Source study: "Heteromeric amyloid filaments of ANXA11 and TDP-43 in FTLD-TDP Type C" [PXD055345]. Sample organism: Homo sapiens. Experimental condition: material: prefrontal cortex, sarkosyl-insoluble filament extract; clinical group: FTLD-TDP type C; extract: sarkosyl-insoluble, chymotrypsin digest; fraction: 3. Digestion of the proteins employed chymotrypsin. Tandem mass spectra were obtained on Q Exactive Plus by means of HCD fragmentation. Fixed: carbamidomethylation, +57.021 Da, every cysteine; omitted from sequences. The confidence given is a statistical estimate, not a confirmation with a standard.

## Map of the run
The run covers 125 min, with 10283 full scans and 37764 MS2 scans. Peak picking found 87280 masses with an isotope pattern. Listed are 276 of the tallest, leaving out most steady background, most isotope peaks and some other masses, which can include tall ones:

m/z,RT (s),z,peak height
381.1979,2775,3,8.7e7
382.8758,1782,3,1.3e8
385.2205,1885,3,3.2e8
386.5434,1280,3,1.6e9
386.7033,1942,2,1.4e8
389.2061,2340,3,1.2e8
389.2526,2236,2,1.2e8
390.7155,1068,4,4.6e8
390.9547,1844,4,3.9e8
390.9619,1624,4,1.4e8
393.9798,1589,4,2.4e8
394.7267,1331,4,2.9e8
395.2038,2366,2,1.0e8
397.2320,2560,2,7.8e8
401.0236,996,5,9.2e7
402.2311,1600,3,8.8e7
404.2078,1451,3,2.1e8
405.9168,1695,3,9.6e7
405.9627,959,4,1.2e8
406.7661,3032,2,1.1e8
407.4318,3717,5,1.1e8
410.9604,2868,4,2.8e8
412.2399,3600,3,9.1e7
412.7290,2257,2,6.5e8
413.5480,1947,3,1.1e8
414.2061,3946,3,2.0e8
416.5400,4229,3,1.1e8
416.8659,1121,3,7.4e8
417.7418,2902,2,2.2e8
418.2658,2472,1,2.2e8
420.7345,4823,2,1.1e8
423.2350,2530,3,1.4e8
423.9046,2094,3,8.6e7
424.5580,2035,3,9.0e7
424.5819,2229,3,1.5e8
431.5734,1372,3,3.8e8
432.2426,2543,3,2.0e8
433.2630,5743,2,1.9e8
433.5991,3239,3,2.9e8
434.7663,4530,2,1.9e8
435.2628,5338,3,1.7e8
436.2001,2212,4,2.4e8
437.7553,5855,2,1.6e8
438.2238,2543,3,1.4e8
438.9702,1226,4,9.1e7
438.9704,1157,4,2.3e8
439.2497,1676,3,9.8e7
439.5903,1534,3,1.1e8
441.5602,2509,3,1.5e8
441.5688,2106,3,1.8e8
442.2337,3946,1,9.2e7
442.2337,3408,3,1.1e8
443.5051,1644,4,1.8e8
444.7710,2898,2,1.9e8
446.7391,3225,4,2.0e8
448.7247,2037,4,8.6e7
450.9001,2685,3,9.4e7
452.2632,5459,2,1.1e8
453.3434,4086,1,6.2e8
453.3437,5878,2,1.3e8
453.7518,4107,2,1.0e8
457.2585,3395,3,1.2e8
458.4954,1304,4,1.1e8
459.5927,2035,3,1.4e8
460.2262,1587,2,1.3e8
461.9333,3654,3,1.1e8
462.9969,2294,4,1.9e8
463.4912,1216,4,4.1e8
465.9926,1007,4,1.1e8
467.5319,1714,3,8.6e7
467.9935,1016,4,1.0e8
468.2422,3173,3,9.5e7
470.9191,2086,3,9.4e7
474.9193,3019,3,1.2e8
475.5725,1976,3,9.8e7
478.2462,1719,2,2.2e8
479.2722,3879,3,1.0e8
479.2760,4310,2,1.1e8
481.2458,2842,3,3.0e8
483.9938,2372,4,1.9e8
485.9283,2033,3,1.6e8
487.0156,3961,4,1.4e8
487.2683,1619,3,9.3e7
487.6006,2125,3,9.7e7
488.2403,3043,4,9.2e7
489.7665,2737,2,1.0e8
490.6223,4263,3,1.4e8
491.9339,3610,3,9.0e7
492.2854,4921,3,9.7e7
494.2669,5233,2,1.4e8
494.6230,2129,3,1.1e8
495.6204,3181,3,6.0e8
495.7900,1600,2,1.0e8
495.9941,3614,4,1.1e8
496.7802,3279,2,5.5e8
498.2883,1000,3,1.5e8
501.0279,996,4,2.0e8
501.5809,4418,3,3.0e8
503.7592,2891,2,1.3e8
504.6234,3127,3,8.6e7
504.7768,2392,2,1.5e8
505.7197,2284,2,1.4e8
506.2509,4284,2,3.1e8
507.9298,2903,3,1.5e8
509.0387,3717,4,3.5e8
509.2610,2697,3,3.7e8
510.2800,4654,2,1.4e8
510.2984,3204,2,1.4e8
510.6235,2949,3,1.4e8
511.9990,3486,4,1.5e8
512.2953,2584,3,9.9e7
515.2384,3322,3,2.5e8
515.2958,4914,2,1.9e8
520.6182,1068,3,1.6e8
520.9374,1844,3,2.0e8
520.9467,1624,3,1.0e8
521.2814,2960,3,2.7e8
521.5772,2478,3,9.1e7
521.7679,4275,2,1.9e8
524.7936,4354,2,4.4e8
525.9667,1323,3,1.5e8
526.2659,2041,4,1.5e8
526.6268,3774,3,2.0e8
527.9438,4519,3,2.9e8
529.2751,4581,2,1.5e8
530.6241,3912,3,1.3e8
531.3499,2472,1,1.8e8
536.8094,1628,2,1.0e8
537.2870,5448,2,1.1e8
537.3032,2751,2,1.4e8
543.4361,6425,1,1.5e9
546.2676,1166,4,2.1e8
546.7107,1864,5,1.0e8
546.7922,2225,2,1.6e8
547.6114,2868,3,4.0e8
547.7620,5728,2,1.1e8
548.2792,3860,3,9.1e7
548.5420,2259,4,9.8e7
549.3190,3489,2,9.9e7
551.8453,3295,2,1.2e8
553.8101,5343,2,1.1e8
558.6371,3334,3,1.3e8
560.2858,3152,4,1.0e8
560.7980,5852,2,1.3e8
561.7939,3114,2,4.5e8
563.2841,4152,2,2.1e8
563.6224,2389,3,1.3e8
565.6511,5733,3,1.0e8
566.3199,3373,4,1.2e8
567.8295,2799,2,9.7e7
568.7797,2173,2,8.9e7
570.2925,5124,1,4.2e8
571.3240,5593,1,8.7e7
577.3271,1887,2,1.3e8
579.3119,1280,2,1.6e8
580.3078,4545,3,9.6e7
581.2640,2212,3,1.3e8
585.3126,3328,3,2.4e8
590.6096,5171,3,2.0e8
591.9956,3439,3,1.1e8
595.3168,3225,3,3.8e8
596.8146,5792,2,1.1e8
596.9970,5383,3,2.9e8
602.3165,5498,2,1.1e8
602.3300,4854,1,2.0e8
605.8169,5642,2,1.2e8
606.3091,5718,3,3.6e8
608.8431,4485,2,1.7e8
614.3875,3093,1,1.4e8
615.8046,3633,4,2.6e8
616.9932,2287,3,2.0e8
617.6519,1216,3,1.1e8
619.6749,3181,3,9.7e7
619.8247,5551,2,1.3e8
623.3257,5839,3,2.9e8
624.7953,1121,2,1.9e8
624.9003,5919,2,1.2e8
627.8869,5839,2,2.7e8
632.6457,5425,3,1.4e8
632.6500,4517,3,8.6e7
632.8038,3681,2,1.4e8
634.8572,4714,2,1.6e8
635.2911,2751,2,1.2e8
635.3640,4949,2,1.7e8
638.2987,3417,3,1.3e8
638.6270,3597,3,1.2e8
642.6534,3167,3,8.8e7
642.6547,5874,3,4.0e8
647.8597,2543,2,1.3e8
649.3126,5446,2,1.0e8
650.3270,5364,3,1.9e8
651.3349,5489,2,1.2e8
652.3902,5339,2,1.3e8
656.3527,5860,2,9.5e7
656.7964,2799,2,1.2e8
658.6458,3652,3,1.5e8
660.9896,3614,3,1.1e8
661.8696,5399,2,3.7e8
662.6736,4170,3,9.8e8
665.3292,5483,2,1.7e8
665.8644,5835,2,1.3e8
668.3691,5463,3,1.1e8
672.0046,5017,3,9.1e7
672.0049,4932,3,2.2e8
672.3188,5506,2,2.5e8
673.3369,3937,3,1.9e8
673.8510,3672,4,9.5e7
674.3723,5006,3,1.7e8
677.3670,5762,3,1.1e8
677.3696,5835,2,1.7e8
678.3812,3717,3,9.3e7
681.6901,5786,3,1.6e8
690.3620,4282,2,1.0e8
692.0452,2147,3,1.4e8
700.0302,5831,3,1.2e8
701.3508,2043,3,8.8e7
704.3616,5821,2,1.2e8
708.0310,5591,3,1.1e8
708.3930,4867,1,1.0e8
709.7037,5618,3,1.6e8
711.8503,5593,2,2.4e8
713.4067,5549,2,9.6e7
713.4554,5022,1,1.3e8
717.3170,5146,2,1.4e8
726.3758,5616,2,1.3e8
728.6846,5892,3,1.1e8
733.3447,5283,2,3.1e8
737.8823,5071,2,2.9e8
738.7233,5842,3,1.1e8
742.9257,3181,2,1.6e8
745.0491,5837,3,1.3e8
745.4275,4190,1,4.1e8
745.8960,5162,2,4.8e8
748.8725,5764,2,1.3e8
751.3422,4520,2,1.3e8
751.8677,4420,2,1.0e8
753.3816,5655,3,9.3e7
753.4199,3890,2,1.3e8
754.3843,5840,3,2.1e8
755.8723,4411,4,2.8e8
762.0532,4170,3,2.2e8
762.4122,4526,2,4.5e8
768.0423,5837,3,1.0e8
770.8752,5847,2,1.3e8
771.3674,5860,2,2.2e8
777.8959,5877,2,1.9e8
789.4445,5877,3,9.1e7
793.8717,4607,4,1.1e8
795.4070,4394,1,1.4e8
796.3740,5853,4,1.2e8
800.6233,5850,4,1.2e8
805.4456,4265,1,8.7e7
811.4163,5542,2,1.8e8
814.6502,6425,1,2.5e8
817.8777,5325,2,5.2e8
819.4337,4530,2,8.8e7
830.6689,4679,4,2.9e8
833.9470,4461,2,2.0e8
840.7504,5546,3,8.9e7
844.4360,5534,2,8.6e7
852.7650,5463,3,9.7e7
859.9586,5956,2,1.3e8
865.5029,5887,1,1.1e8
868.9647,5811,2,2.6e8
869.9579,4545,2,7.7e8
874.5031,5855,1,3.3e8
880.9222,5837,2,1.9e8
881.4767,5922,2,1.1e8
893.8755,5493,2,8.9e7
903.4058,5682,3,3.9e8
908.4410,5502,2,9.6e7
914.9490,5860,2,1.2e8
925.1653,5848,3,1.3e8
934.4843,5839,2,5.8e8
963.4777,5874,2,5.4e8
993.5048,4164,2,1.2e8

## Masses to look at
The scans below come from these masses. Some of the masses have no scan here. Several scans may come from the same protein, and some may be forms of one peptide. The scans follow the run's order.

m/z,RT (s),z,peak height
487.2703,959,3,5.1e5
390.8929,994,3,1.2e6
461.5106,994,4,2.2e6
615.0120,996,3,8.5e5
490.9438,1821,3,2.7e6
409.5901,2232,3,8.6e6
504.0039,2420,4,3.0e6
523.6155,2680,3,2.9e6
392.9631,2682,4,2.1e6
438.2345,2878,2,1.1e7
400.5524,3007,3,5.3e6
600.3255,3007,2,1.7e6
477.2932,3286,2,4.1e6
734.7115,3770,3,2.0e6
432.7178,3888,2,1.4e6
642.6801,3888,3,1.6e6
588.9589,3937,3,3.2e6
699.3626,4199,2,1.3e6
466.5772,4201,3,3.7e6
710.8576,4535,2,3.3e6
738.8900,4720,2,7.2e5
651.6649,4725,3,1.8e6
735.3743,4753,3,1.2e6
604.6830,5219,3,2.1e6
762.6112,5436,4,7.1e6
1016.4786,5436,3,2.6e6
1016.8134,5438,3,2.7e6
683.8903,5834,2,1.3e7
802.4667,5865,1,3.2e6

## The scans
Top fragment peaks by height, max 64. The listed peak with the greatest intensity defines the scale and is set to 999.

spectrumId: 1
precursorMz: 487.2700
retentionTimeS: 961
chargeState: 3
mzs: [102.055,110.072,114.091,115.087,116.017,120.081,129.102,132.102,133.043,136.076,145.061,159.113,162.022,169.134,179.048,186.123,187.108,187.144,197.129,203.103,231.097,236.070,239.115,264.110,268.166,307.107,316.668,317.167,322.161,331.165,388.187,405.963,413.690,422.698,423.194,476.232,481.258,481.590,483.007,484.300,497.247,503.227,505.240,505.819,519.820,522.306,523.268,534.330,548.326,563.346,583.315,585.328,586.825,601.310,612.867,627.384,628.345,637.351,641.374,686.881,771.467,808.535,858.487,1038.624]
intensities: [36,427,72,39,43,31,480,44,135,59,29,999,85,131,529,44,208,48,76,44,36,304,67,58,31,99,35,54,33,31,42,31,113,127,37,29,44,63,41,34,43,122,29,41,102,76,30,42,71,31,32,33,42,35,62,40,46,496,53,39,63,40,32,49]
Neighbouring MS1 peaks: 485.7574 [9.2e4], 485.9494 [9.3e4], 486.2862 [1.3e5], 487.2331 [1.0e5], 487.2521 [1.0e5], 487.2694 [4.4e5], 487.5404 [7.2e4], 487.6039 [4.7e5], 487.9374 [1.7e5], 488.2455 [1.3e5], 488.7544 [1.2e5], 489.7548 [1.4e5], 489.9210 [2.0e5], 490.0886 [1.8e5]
Assignment: SVTEGKKKVPVAGC, probability 99%
Peak assignments: imm. E 102.055; imm. C(cam) 133.043; a2 159.113; int. VP-CO 169.134; y1 179.048; int. GK 186.123; b2 187.108; int. VP 197.129; int. TE-CO 203.103; int. TE 231.097; y2 236.070; int. PVA 268.166; y3 307.107; parent-H2O+++ 481.258; parent-NH3+++ 481.590; y5 503.227; y10++ 522.306; y11++ 586.825; b12++ 612.867; y12-H2O++ 628.345; y12++ 637.351; b13++ 641.374; y13++ 686.881

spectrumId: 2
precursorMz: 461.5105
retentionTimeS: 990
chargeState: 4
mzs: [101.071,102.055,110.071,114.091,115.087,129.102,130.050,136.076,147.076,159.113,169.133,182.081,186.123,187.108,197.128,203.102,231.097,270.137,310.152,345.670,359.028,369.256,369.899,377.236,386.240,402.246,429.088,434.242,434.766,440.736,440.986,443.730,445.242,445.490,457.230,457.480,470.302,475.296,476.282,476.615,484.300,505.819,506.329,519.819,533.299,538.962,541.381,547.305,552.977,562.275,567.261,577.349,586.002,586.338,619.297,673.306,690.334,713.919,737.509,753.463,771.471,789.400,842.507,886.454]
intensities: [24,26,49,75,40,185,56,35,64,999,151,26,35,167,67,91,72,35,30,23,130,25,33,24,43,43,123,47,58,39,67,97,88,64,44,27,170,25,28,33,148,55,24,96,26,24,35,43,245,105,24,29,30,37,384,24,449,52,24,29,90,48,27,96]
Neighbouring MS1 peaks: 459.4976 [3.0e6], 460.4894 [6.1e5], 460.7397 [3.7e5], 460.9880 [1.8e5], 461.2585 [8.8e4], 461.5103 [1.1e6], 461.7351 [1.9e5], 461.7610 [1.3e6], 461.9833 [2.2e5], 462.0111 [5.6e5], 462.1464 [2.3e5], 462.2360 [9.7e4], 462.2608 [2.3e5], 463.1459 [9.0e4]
Compared with scan 1, the neutral mass is about 383.22 Da heavier. The peaks in common include scan 1's b2. Shifted by that mass, divided by the ion's charge: that scan's y1 to 562.275 (y4 here), y2 to 619.297 (y5 here), y3 to 690.334 (y6 here), y5 to 886.454 (y8 here), y10++ to 713.919 (y13++ here).
Assignment: SVTEGKKKVPVAGCRVQ, probability 99%
Peak assignments: imm. Q 101.071; imm. E 102.055; y1-NH3 130.050; y1 147.076; a2 159.113; int. VP-CO 169.133; int. GK 186.123; b2 187.108; int. VP 197.128; int. TE-CO 203.102; int. TE 231.097; y5++ 310.152; y6++ 345.670; y3 402.246; y8++ 443.730; y13+++ 476.282; y13+++ iso1 476.615; b15+++ 533.299; y15+++ 552.977; y4 562.275; b11++ 577.349; y16+++ 586.002; y16+++ iso1 586.338; y5 619.297; y6-NH3 673.306; y6 690.334; y13++ 713.919; y7 789.400; y8 886.454

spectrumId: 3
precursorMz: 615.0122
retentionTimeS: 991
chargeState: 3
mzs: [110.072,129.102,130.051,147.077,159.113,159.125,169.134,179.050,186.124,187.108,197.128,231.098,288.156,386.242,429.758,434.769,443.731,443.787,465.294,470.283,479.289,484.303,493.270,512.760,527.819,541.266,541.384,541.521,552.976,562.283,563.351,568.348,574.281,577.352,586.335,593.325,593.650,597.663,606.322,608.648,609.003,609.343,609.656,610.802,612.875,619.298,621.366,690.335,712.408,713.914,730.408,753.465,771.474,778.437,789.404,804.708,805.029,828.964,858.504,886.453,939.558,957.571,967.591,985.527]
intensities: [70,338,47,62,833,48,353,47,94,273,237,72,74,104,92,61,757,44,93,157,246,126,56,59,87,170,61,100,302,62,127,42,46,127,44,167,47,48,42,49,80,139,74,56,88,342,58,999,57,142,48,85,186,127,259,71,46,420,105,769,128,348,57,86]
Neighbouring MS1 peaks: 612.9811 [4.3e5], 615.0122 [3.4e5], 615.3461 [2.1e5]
The same neutral mass as scan 2, at another charge and at about the same time. Shared peaks include that scan's y4, y5, y6, y7, y8, y8++, y13++ and y15+++.
Assignment: SVTEGKKKVPVAGCRVQ, probability 99%
Peak assignments: y1-NH3 130.051; y1 147.077; a2 159.113; int. VP-CO 169.134; int. GK 186.124; b2 187.108; int. VP 197.128; int. TE 231.098; b3 288.156; b8++ 429.758; y8++ 443.731; b9-H2O++ 470.283; b9++ 479.289; y9++ 493.270; b10++ 527.819; y15+++ 552.976; y4 562.283; b11-H2O++ 568.348; b11++ 577.352; parent-H2O+++ 609.003; parent-NH3+++ 609.343; b12++ 612.875; y5 619.298; y11++ 621.366; y6 690.335; b7-H2O 712.408; y13++ 713.914; b7 730.408; y14++ 778.437; y7 789.404; y15++ 828.964; b8 858.504; y8 886.453; b9-H2O 939.558; b9 957.571; y9 985.527

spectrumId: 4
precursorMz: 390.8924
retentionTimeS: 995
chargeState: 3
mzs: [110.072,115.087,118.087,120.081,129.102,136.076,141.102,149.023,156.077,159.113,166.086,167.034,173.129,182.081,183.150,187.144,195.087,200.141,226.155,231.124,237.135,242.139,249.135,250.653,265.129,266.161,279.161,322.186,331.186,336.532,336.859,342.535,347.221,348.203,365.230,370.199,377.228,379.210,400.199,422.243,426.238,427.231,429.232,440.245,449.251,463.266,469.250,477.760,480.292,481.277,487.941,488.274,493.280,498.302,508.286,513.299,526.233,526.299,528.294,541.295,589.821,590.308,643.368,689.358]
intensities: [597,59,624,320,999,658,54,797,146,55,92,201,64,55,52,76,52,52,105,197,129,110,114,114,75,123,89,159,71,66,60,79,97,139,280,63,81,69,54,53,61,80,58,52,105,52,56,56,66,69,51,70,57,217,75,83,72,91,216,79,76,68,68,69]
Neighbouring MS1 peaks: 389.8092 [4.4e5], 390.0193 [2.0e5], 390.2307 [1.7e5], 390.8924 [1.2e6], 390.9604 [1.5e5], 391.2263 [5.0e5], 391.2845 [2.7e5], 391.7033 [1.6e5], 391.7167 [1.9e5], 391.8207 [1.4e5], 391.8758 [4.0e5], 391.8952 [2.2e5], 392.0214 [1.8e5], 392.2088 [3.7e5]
Assignment: KHVYPKNSVV, probability 99%
Peak assignments: imm. H 110.072; y1 118.087; imm. Y 136.076; b2-NH3 249.135; b2 266.161; b3-H2O 347.221; b3-NH3 348.203; b3 365.230; b6++ 377.228; int. HVY 400.199; int. PKNS 427.231; b8-NH3++ 469.250; b8++ 477.760; int. PKNSV 526.299; b4 528.294; y6 643.368

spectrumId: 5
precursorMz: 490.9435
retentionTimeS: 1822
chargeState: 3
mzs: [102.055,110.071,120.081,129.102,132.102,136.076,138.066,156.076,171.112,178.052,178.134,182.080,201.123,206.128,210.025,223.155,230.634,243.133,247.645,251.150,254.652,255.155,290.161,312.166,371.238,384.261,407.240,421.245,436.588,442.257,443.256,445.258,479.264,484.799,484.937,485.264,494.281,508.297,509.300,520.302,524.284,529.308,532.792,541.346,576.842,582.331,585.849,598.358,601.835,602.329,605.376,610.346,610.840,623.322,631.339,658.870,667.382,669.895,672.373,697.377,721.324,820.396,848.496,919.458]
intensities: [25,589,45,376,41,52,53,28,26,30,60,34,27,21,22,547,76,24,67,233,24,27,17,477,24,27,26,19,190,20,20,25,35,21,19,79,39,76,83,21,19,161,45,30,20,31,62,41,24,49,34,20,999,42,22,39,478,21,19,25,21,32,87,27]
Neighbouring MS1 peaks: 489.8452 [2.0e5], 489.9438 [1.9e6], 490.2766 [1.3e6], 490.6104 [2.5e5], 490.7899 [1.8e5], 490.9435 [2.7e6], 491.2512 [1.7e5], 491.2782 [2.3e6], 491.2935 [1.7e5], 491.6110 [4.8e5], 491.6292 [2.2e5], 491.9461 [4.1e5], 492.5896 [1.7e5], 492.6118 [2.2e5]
Assignment: HIGVKVVDERRY, probability 99%
Peak assignments: imm. E 102.055; imm. H 110.071; imm. Y 136.076; int. IG 171.112; y1 182.080; a2 223.155; y3++ 247.645; b2 251.150; b3-H2O 290.161; y4++ 312.166; int. GVKV 384.261; b4 407.240; y11+++ 445.258; parent-H2O+++ 484.937; parent-NH3+++ 485.264; y3 494.281; y8-NH3++ 524.284; y8++ 532.792; y9++ 582.331; y10-H2O++ 601.835; y10-NH3++ 602.329; y10++ 610.840; y4 623.322; y11-NH3++ 658.870; y11++ 667.382; y5-NH3 721.324; y6-NH3 820.396; b8 848.496; y7-NH3 919.458

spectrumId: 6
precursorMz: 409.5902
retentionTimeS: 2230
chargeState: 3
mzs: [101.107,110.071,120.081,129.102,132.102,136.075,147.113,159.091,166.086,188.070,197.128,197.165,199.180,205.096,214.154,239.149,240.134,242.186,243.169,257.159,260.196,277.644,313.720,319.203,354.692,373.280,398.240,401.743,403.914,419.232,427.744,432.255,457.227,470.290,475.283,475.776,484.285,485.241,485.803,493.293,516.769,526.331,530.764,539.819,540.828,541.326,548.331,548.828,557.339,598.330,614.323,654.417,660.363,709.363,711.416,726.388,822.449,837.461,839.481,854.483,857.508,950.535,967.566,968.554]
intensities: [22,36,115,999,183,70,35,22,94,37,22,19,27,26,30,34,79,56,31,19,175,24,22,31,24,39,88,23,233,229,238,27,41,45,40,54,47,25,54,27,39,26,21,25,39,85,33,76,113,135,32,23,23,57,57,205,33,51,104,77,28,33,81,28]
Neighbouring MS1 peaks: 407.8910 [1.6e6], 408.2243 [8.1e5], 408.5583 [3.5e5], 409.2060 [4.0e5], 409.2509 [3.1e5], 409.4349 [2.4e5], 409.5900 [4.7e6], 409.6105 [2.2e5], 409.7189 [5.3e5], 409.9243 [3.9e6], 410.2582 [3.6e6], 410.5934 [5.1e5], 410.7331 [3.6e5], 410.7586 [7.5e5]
Assignment: KQIVRNDIKL, probability 99%
Peak assignments: a1 101.107; b2-H2O++ 120.081; y1 132.102; b2-H2O 239.149; b2-NH3 240.134; y2-H2O 242.186; y2-NH3 243.169; b2 257.159; y2 260.196; y3 373.280; parent-NH3+++ 403.914; b7-NH3++ 419.232; b7++ 427.744; y4-H2O 470.290; b8-H2O++ 475.283; b8-NH3++ 475.776; b8++ 484.285; int. VRND 485.241; y8++ 485.803; b9-NH3++ 539.819; y9-H2O++ 540.828; y9-NH3++ 541.326; b9++ 548.331; b7-NH3 837.461; b7 854.483; y7 857.508; b8-NH3 950.535; b8 967.566

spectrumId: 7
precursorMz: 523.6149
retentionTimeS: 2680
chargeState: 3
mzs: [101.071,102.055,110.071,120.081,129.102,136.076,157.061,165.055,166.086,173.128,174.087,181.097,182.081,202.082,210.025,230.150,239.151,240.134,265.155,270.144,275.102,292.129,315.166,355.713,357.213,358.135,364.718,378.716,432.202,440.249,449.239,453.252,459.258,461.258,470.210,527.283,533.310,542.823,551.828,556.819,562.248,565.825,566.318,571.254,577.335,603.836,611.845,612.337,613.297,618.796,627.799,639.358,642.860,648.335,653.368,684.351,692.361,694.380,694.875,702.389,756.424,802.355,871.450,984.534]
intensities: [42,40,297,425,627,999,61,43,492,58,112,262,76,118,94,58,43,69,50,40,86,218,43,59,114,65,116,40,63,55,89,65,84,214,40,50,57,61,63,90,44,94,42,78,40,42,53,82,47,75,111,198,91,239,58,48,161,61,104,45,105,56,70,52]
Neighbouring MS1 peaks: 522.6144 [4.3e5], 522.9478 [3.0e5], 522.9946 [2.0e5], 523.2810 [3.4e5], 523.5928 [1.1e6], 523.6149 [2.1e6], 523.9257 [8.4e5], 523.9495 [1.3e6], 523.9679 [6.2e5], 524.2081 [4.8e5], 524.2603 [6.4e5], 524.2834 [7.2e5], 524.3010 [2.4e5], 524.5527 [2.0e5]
Assignment: YQKLDTKDKPSVF, probability 99%
Peak assignments: imm. Q 101.071; imm. F 120.081; imm. Y 136.076; y1 166.086; int. TK 230.150; y2 265.155; b2-NH3 275.102; b2 292.129; int. KLD 357.213; y4 449.239; y8++ 461.258; b4 533.310; y5 577.335; y11++ 639.358; b5 648.335; y6 692.361; y12-H2O++ 694.380; y12-NH3++ 694.875

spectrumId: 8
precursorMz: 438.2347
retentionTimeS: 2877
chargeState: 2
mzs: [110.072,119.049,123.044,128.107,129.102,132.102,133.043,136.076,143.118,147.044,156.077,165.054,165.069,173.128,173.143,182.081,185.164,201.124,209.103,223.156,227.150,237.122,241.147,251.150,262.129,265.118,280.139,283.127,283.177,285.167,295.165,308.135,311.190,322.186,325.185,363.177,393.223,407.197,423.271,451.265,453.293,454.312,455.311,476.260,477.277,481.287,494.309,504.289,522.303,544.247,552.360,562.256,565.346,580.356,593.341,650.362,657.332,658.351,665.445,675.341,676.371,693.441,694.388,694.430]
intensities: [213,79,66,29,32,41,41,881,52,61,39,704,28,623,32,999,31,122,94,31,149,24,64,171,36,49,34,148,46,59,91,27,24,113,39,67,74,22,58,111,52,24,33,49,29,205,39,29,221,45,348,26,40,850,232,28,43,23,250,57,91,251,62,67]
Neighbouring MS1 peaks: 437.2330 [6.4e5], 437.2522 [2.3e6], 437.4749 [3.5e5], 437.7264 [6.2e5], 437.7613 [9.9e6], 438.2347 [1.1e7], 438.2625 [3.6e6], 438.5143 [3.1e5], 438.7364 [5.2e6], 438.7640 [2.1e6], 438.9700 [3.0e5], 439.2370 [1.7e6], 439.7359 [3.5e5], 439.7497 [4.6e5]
Assignment: SLLHAATY, probability 99%
Peak assignments: imm. H 110.072; imm. Y 136.076; a2 173.128; y1 182.081; b2 201.124; int. HA 209.103; int. LH-CO 223.156; int. LH 251.150; y2-H2O 265.118; int. HAA 280.139; y2 283.127; int. LHA 322.186; int. LHAA 393.223; y4-H2O 407.197; a4 423.271; b4 451.265; a5 494.309; b5-H2O 504.289; b5 522.303; y5-H2O 544.247; y5 562.256; a6 565.346; b6 593.341; y6-H2O 657.332; y6 675.341; b7-H2O 676.371; b7 694.388

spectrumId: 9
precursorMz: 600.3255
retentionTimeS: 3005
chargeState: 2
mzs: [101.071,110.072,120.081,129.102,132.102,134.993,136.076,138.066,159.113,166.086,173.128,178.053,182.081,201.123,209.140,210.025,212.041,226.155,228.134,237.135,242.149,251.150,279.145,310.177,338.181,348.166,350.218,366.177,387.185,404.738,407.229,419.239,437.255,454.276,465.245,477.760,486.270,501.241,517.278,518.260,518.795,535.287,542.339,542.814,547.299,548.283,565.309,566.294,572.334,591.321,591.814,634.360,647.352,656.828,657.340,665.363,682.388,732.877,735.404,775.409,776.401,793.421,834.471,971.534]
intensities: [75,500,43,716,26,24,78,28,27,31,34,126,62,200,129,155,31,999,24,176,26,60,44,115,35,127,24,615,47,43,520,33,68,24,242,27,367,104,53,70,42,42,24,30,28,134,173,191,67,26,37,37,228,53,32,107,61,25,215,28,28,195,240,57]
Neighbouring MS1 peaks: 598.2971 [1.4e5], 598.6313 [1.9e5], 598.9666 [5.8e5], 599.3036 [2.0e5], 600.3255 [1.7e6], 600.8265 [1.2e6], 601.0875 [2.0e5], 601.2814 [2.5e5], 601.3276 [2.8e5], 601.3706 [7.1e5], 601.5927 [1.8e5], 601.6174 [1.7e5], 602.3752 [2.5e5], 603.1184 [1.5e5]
Assignment: DIHVTVQPKY, probability 99%
Peak assignments: imm. Q 101.071; imm. H 110.072; imm. Y 136.076; y1 182.081; a2 201.123; int. HV-CO 209.140; int. PK 226.155; int. VQ 228.134; int. HV 237.135; int. IH 251.150; y2 310.177; a3 338.181; b3-H2O 348.166; int. IHV 350.218; b3 366.177; y3 407.229; b4 465.245; y8-NH3++ 477.760; y8++ 486.270; y4-H2O 517.278; y4-NH3 518.260; y4 535.287; y9++ 542.814; b5-H2O 548.283; b5 566.294; parent-H2O++ 591.321; parent-NH3++ 591.814; y5 634.360; b6-H2O 647.352; b6 665.363; y6 735.404; b7-H2O 775.409; b7-NH3 776.401; b7 793.421; y7 834.471; y8 971.534

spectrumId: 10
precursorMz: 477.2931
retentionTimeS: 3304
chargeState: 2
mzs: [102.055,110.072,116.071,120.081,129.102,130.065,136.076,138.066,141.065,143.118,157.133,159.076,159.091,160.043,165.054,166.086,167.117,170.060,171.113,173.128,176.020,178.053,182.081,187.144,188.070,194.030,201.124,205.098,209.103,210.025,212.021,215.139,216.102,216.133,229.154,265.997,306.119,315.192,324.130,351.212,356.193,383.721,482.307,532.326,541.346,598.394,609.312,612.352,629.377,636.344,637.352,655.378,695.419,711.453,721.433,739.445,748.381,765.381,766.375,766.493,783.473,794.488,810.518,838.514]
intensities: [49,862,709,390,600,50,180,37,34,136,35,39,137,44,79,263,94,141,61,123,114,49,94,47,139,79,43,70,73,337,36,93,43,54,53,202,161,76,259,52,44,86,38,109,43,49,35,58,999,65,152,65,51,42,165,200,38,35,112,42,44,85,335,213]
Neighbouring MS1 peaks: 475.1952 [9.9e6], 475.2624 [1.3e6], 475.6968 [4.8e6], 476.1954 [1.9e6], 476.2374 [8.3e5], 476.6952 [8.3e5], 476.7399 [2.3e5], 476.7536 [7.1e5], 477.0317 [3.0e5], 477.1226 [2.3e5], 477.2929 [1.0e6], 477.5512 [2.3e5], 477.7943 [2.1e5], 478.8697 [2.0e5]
Assignment: ISRLAPTVP, probability 75%
Peak assignments: y1 116.071; a2 173.128; b2 201.124; y2 215.139; b5 541.346; a7 711.453; b7-H2O 721.433; b7 739.445; a8 810.518; b8 838.514

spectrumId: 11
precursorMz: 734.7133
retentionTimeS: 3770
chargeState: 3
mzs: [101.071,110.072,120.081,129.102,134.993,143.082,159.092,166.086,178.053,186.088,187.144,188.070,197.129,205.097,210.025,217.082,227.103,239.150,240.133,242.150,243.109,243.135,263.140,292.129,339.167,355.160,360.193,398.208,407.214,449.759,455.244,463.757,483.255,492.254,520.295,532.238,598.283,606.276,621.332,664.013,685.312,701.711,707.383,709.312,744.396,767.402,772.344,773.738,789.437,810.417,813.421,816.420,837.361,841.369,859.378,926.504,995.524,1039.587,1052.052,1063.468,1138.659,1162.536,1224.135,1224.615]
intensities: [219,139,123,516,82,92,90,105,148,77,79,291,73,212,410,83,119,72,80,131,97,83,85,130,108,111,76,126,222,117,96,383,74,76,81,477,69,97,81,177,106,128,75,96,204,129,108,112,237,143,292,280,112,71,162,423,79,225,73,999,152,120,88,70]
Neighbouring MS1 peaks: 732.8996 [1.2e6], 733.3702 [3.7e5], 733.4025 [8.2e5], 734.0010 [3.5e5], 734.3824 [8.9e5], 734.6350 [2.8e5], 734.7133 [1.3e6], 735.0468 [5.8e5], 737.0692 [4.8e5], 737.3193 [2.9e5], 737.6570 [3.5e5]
Assignment: AAQKAQSQLLVPEQKDSSSW via the M+1 peak, probability 90%
Peak assignments: imm. Q 101.071; b2 143.082; imm. W 159.092; int. VP 197.129; y1 205.097; int. PE 227.103; int. QL 242.150; y2 292.129; y6++ 355.160; b8-H2O++ 398.208; b8++ 407.214; b9-NH3++ 455.244; b9++ 463.757; int. PEQK 483.255; b10++ 520.295; y9++ 532.238; int. PEQKD 598.283; int. PEQKDS 685.312; y6 709.312; b8 813.421; b9 926.504; b10 1039.587; y9 1063.468; b11 1138.659; y10 1162.536

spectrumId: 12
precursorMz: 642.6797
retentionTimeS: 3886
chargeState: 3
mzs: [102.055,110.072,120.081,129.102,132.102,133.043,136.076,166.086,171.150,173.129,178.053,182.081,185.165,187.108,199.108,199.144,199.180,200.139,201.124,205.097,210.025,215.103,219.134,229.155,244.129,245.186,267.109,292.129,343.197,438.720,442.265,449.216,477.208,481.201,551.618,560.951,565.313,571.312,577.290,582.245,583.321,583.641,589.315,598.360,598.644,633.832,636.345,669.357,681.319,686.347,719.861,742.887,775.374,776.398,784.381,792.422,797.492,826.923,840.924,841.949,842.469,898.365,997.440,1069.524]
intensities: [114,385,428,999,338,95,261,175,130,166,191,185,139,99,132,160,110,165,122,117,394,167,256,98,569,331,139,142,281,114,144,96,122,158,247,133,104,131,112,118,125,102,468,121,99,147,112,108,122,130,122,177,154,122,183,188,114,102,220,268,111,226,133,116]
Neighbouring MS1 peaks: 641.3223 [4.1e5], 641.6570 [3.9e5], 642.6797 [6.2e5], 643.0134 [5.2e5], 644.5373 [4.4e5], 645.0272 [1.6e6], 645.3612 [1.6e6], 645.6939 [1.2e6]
Assignment: SGVVVISSKDSVQHQGVSL, probability 90%
Peak assignments: imm. H 110.072; y1 132.102; y2-H2O 201.124; y2 219.134; b3 244.129; b4 343.197; b5 442.265; b12-NH3++ 571.312; y13++ 686.347; y14++ 742.887; y15++ 792.422; y16++ 841.949; y10 1069.524

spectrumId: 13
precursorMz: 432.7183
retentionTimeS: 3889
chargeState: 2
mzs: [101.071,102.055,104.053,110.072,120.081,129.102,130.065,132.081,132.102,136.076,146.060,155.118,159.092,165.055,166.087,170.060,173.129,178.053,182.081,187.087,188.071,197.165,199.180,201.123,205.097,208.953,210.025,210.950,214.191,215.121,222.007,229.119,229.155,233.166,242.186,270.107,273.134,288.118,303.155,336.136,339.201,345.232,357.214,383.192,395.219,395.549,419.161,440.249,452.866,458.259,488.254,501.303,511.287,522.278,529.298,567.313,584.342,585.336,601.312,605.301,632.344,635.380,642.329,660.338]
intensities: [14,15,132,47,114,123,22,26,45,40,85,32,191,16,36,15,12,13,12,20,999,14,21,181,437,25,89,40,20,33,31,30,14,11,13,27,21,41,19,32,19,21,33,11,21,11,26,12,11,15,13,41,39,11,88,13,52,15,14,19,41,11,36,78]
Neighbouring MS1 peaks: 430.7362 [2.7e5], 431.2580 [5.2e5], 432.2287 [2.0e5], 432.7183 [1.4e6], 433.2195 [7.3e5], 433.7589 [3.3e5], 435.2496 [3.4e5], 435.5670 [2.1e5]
Assignment: KLDTAMW, probability 99%
Peak assignments: imm. M 104.053; imm. W 159.092; y1-H2O 187.087; y1 205.097; a2 214.191; b2 242.186; int. DTA-H2O 270.107; int. DTA 288.118; y2 336.136; b3-H2O 339.201; b3 357.214; int. DTAM 419.161; b4-H2O 440.249; b4 458.259; a5 501.303; b5-H2O 511.287; b5 529.298; a6 632.344; b6-H2O 642.329; b6 660.338

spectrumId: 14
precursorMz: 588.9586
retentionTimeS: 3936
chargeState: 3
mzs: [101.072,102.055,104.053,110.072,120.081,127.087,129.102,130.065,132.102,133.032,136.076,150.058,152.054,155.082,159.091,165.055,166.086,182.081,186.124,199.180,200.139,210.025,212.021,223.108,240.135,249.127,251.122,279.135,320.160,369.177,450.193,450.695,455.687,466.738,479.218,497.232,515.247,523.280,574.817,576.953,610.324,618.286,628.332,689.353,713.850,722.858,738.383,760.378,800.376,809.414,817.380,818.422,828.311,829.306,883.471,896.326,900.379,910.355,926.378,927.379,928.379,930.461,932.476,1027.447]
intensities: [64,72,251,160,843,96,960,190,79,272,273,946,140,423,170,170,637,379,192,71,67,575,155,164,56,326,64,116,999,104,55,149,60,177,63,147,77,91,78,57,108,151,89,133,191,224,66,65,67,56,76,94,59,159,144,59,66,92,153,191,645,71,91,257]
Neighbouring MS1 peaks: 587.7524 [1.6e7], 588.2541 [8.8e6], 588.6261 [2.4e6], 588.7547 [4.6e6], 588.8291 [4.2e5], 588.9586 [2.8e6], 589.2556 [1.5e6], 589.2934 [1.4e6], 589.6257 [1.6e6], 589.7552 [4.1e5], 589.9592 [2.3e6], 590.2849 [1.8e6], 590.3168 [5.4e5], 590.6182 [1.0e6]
Assignment: EEKQIQAKTSWDPGF via the M+1 peak, probability 90%
Peak assignments: imm. Q 101.072; a1 102.055; imm. F 120.081; imm. W 159.091; y1 166.086; y2 223.108; y3 320.160; b3-H2O 369.177; b4-H2O 497.232; b4 515.247; b5-H2O 610.324; b5 628.332; b12-H2O++ 713.850; b12++ 722.858; b6-H2O 738.383; b7-H2O 809.414

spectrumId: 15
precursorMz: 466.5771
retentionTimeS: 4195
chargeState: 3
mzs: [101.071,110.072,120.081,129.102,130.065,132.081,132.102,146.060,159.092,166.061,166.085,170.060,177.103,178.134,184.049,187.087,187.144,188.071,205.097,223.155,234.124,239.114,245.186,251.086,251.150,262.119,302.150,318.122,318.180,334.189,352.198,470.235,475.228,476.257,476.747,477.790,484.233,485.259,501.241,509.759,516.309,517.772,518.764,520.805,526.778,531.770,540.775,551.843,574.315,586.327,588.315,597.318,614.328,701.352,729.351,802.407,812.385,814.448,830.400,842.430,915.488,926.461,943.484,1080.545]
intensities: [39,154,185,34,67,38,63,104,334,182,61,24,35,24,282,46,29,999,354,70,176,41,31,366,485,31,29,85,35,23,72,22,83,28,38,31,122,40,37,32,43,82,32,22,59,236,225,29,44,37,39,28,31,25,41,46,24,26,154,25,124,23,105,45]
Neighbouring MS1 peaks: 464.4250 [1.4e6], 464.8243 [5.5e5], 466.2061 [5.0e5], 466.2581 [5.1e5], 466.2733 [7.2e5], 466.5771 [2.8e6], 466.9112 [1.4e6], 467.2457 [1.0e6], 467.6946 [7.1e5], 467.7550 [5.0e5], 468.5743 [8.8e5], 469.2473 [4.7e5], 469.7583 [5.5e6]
Assignment: IHTLDDRTQLW, probability 95%
Peak assignments: imm. Q 101.071; imm. H 110.072; imm. W 159.092; y1-H2O 187.087; y1 205.097; a2 223.155; b2 251.150; y2 318.180; b3-H2O 334.189; b3 352.198; b8++ 476.747; int. DRTQ 501.241; b9-H2O++ 531.770; b9++ 540.775; b10-H2O++ 588.315; b10++ 597.318; b9 1080.545

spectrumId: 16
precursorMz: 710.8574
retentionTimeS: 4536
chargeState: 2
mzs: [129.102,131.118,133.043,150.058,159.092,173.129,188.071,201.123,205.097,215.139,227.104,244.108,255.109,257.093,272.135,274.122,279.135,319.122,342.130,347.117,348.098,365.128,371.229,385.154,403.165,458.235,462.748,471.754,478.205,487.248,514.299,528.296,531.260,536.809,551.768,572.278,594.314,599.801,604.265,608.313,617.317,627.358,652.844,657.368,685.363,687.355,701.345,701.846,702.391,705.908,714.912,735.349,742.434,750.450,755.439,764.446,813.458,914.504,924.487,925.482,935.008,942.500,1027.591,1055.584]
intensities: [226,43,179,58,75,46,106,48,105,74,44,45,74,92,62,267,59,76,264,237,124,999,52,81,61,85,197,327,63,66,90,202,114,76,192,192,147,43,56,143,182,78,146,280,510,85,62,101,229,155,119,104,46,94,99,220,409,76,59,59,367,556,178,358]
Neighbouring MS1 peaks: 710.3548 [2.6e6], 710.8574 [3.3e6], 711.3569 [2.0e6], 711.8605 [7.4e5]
Assignment: DRSVNIKEICW via the M+1 peak, probability 99%
Peak assignments: imm. C(cam) 133.043; imm. W 159.092; y1 205.097; b2-NH3 255.109; b2 272.135; int. IC 274.122; y2-H2O 347.117; y2 365.128; int. IKE 371.229; int. EIC-H2O 385.154; int. EIC 403.165; b4 458.235; b8-H2O++ 462.748; b8++ 471.754; b9++ 528.296; int. KEIC 531.260; b5 572.278; b10-NH3++ 599.801; b10++ 608.313; y10++ 652.844; a6 657.368; b6 685.363; parent-H2O++ 701.345; parent-NH3++ 701.846; y5 735.349; b7 813.458; a8 914.504; b8-H2O 924.487; b8-NH3 925.482; b8 942.500; a9 1027.591; b9 1055.584

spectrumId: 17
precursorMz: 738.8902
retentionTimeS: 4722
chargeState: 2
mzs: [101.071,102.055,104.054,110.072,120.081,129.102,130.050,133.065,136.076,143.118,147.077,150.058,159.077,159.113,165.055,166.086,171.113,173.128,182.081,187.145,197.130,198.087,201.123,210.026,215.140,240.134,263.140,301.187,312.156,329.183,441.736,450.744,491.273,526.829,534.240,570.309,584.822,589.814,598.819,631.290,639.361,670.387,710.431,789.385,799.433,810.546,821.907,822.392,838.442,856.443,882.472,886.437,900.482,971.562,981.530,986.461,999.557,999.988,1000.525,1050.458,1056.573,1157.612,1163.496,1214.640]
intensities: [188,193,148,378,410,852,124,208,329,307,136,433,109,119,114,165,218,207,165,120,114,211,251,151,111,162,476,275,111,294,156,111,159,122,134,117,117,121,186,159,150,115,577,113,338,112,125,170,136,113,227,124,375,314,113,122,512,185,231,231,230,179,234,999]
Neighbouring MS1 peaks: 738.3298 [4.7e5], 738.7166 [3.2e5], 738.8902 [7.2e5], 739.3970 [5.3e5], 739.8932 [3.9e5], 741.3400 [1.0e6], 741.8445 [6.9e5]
Assignment: IRDIATETVGTGIM, probability 99%
Peak assignments: imm. E 102.055; imm. M 104.054; y1 150.058; y2 263.140; int. GTGI 329.183; b8-H2O++ 441.736; b8++ 450.744; b9-H2O++ 491.273; b11-H2O++ 570.309; b12-H2O++ 598.819; b6 670.387; y8-H2O 789.385; b7 799.433; b8-H2O 882.472; b8 900.482; b9-H2O 981.530; b9 999.557; b10 1056.573; b11 1157.612; b12 1214.640

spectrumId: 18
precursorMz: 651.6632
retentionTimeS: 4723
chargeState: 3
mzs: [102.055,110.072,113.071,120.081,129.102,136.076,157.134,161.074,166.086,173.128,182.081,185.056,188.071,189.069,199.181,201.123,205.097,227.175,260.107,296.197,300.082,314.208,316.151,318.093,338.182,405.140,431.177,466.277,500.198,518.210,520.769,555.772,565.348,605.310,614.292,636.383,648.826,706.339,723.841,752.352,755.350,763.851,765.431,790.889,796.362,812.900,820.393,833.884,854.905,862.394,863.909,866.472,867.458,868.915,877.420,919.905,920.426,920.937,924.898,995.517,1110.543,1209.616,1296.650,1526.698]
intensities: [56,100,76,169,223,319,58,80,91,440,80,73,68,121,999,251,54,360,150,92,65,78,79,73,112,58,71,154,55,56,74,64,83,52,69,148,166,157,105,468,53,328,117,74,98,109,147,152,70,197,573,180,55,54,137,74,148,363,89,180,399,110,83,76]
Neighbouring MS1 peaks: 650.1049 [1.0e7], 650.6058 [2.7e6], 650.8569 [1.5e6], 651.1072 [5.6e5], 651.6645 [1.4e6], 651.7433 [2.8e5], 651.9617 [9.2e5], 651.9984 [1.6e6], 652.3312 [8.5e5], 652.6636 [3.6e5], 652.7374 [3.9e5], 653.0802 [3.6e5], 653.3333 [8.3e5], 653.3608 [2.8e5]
Assignment: LLSLDDSVDETEAVKRY, probability 99%
Peak assignments: imm. E 102.055; imm. Y 136.076; int. LS-CO 173.128; y1 182.081; a2 199.181; int. LS 201.123; b2 227.175; b3-H2O 296.197; int. DDS-H2O 300.082; b3 314.208; int. SLD 316.151; int. DDS 318.093; y2 338.182; int. SLDD 431.177; y3 466.277; y9++ 555.772; y4 565.348; y10++ 605.310; y5 636.383; y11++ 648.826; y12++ 706.339; y13++ 763.851; y6 765.431; y14++ 820.393; y15-H2O++ 854.905; y15++ 863.909; y7 866.472; y8 995.517; y9 1110.543; y10 1209.616; y11 1296.650; y13 1526.698

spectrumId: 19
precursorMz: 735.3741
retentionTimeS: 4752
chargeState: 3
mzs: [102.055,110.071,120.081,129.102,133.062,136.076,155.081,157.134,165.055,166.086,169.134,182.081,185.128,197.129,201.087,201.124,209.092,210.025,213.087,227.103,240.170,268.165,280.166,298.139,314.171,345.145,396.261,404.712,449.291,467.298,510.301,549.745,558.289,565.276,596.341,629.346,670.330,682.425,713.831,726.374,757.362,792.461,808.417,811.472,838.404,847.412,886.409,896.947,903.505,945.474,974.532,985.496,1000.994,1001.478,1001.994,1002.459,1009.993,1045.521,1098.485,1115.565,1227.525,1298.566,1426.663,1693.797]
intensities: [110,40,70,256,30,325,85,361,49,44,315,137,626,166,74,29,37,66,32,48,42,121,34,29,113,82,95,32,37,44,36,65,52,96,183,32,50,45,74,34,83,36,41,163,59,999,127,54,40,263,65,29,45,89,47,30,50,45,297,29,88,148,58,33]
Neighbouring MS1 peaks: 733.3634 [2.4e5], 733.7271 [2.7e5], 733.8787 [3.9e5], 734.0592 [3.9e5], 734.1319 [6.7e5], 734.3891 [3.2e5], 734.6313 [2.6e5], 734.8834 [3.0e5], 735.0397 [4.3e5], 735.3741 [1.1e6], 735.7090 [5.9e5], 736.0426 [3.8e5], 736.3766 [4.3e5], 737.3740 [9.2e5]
Assignment: LAEPVPGIKAEPDESNARYF via the M+1 peak, probability 99%
Peak assignments: imm. E 102.055; imm. F 120.081; imm. Y 136.076; int. PG 155.081; a2 157.134; y1 166.086; int. PV-CO 169.134; b2 185.128; int. PV 197.129; int. AE 201.087; int. EP-H2O 209.092; int. PD 213.087; int. EP 227.103; int. PGI 268.165; int. AEP 298.139; b3 314.171; int. PGIK 396.261; int. PGIKA 467.298; y9++ 549.745; int. PGIKAE 596.341; y5 670.330; y12++ 713.831; y6 757.362; y15-H2O++ 838.404; y15++ 847.412; y7 886.409; y16++ 896.947; y17++ 945.474; y18-H2O++ 1000.994; y18-NH3++ 1001.478; y18++ 1009.993; y19++ 1045.521; y9 1098.485; y10 1227.525; y11 1298.566; y12 1426.663

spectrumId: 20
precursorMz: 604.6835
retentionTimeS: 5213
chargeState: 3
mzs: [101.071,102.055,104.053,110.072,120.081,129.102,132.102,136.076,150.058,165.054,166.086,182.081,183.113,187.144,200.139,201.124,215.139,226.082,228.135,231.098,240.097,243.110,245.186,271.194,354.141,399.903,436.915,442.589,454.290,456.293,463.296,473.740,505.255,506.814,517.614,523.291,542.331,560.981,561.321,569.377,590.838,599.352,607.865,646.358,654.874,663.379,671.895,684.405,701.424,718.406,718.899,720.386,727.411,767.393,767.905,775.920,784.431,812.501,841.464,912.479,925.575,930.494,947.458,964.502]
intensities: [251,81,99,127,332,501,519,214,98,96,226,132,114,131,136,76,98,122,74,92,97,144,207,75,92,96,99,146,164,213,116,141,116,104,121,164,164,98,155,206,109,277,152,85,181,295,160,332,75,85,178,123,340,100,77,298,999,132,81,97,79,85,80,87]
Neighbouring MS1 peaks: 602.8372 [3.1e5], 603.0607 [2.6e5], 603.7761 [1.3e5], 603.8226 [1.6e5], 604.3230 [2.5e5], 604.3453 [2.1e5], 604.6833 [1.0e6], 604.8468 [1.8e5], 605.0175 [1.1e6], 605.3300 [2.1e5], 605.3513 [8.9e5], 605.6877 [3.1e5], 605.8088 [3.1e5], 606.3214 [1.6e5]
Assignment: LRSVLDKLSANQQNIL, probability 99%
Peak assignments: imm. Q 101.071; y1 132.102; int. LS-H2O 183.113; int. NI-CO 200.139; int. LS 201.124; int. NI 228.135; int. NQ 243.110; y2 245.186; b8-H2O++ 454.290; b4 456.293; b8++ 463.296; b9++ 506.814; b10++ 542.331; b5 569.377; b11-NH3++ 590.838; b11++ 599.352; b12-NH3++ 654.874; b12++ 663.379; b6 684.405; b13-H2O++ 718.406; b13-NH3++ 718.899; b13++ 727.411; b14-NH3++ 775.920; b14++ 784.431; b7 812.501; y15-NH3++ 841.464; b8 925.575

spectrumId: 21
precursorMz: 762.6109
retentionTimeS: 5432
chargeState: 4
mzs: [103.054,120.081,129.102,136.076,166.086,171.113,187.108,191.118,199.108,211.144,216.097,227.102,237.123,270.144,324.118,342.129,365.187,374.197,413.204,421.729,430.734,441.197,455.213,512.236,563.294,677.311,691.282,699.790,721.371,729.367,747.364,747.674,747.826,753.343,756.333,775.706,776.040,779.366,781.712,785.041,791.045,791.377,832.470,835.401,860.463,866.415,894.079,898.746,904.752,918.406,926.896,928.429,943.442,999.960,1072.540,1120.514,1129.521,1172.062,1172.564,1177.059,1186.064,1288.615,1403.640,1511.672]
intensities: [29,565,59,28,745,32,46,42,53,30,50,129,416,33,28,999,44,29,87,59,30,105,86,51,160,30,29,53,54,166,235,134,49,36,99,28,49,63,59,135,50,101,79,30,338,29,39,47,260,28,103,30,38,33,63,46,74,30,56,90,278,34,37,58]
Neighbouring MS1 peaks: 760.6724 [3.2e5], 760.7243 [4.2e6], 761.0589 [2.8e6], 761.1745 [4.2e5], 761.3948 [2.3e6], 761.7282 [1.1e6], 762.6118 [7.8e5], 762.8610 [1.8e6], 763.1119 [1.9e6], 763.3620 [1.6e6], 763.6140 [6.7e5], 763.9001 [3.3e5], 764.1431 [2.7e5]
Assignment: SRTAFPSLPDTDDHKTDNTGTLPEDVAF, probability 90%
Peak assignments: imm. F 120.081; y1 166.086; int. VA 171.113; int. PE-CO 199.108; int. LP 211.144; int. NT 216.097; int. PE 227.102; y2 237.123; int. PED-H2O 324.118; int. PED 342.129; b7-H2O++ 365.187; b7++ 374.197; int. SLPD 413.204; b8-H2O++ 421.729; b8++ 430.734; int. PEDV 441.197; int. LPED 455.213; int. PEDVA 512.236; b5 563.294; y6 677.311; b7-H2O 729.367; b21+++ 753.343; b22+++ 791.045; b22+++ iso1 791.377; a8 832.470; b8 860.463; b24+++ 866.415; b25+++ 904.752; b18++ 999.960; b10 1072.540; b21-H2O++ 1120.514; b21++ 1129.521; b22-H2O++ 1177.059; b22++ 1186.064; b12 1288.615; b13 1403.640

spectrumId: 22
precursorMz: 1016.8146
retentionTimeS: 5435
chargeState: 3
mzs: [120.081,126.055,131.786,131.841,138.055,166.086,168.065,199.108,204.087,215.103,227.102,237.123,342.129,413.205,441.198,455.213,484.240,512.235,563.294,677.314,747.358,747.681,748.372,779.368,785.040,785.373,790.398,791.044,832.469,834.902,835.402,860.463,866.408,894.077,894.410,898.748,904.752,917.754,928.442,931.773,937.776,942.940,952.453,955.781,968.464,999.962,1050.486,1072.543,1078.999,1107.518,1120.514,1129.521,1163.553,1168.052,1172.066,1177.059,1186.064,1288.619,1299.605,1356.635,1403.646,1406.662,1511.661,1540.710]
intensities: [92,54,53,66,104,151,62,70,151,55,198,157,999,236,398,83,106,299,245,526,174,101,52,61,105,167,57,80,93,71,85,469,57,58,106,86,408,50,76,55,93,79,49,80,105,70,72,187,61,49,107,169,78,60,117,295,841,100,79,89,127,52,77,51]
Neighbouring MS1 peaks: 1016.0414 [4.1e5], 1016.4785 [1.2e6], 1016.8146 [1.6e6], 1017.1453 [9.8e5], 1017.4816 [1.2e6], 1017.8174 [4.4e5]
Assignment: SRTAFPSLPDTDDHKTDNTGTLPEDVAF via the M+1 peak, probability 99%
Peak assignments: imm. F 120.081; y1 166.086; int. PE-CO 199.108; int. DV 215.103; int. PE 227.102; y2 237.123; int. PED 342.129; int. SLPD 413.205; int. PEDV 441.198; int. LPED 455.213; int. PEDVA 512.235; b5 563.294; y6 677.314; y7 790.398; a8 832.469; b15++ 834.902; b15++ iso1 835.402; b8 860.463; b17++ 942.940; b18++ 999.962; b19++ 1050.486; b10 1072.543; b20++ 1078.999; b21-H2O++ 1120.514; b21++ 1129.521; y11 1163.553; b22-H2O++ 1177.059; b22++ 1186.064; b12 1288.619; b25++ 1356.635; b13 1403.646; b14 1540.710

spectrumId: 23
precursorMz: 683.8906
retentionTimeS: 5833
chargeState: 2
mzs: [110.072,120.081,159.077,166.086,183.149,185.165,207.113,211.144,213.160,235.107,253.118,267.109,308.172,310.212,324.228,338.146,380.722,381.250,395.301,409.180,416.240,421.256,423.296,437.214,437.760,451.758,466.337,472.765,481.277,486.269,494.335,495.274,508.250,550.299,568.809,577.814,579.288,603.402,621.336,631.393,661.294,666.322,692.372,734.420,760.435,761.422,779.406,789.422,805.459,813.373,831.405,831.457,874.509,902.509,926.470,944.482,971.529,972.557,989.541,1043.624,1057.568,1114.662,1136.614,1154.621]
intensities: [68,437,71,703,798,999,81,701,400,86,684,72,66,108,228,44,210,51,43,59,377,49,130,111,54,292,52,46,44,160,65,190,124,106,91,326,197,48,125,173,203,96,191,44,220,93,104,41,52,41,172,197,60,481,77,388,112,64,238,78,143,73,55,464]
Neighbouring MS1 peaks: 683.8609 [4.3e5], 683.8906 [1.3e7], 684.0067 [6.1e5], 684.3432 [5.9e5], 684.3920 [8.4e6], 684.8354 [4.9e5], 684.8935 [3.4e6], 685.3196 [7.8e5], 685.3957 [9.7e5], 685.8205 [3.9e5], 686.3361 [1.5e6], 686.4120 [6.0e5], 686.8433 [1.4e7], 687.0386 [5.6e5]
Assignment: VLPLLGLHEAASF, probability 99%
Peak assignments: imm. H 110.072; imm. F 120.081; int. AS 159.077; y1 166.086; int. LP-CO 183.149; a2 185.165; int. LP 211.144; b2 213.160; y2-H2O 235.107; y2 253.118; int. HE 267.109; int. GLH 308.172; b3 310.212; int. LPL 324.228; int. HEA 338.146; int. PLLG 381.250; a4 395.301; int. HEAA 409.180; int. LGLH 421.256; b4 423.296; int. GLHE 437.214; int. PLLGL 494.335; y11-H2O++ 568.809; y11++ 577.814; int. PLLGLH 631.393; y6 661.294; y8 831.405; y9-H2O 926.470; y9 944.482; b10 1043.624; y10 1057.568; b11 1114.662; y11-H2O 1136.614; y11 1154.621

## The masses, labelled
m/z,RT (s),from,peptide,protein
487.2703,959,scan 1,SVTEGKKKVPVAGC,MTIF2
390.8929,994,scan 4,KHVYPKNSVV,NUDT19
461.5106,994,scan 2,SVTEGKKKVPVAGCRVQ,MTIF2
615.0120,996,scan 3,SVTEGKKKVPVAGCRVQ,MTIF2
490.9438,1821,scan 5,HIGVKVVDERRY,OCRL
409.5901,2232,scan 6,KQIVRNDIKL,SRRT
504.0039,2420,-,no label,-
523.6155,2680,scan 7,YQKLDTKDKPSVF,OCRL
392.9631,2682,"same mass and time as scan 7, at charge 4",YQKLDTKDKPSVF,OCRL
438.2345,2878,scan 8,SLLHAATY,TMEM33
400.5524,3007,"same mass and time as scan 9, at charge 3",DIHVTVQPKY,NUDT19
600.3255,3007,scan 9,DIHVTVQPKY,NUDT19
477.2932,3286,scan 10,ISRLAPTVP (uncertain),"TMEM33, if the peptide is right"
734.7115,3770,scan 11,AAQKAQSQLLVPEQKDSSSW via the M+1 peak,OCRL
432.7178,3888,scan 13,KLDTAMW,TMEM33
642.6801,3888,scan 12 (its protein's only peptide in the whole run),SGVVVISSKDSVQHQGVSL,VPS26C (rests on one peptide)
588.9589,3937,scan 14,EEKQIQAKTSWDPGF via the M+1 peak,MTIF2
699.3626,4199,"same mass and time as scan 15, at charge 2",IHTLDDRTQLW,SRRT
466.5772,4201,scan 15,IHTLDDRTQLW,SRRT
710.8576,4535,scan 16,DRSVNIKEICW via the M+1 peak,SRRT
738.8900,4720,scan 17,IRDIATETVGTGIM,OCRL
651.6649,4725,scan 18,LLSLDDSVDETEAVKRY,SRRT
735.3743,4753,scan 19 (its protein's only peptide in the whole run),LAEPVPGIKAEPDESNARYF via the M+1 peak,UBE2N (or a close relative) (rests on one peptide)
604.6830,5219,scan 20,LRSVLDKLSANQQNIL,TMEM33
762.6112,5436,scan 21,SRTAFPSLPDTDDHKTDNTGTLPEDVAF,NUDT19
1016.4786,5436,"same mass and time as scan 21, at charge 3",SRTAFPSLPDTDDHKTDNTGTLPEDVAF,NUDT19
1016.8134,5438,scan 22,SRTAFPSLPDTDDHKTDNTGTLPEDVAF via the M+1 peak,NUDT19
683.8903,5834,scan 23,VLPLLGLHEAASF,TMEM33
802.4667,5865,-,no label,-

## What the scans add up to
- Scans 1, 2, 3 and 14: 3 peptides of Translation initiation factor IF-2, mitochondrial (MTIF2, P46199). These scans cover residues 633-649 and 713-727 of its 727 residues.
- Scans 4, 9, 21 and 22: 3 peptides of Acyl-coenzyme A diphosphatase NUDT19 (NUDT19, A8MXV4). These scans cover residues 97-124 and 351-370 of its 375 residues.
- Scans 5, 7, 11 and 17: 4 peptides of Inositol polyphosphate 5-phosphatase OCRL (OCRL, Q01968). These scans cover residues 113-145, 336-349 and 532-543 of its 901 residues.
- Scans 6, 15, 16 and 18: 4 peptides of Serrate RNA effector molecule homolog (SRRT, Q9BXP5). These scans cover residues 156-172, 470-480, 514-523 and 528-538 of its 876 residues.
- Scans 8, 13, 20 and 23: 4 peptides of Transmembrane protein 33 (TMEM33, P57088). These scans cover residues 22-28, 42-54, 119-126 and 142-157 of its 247 residues. Scan 10 may belong here too.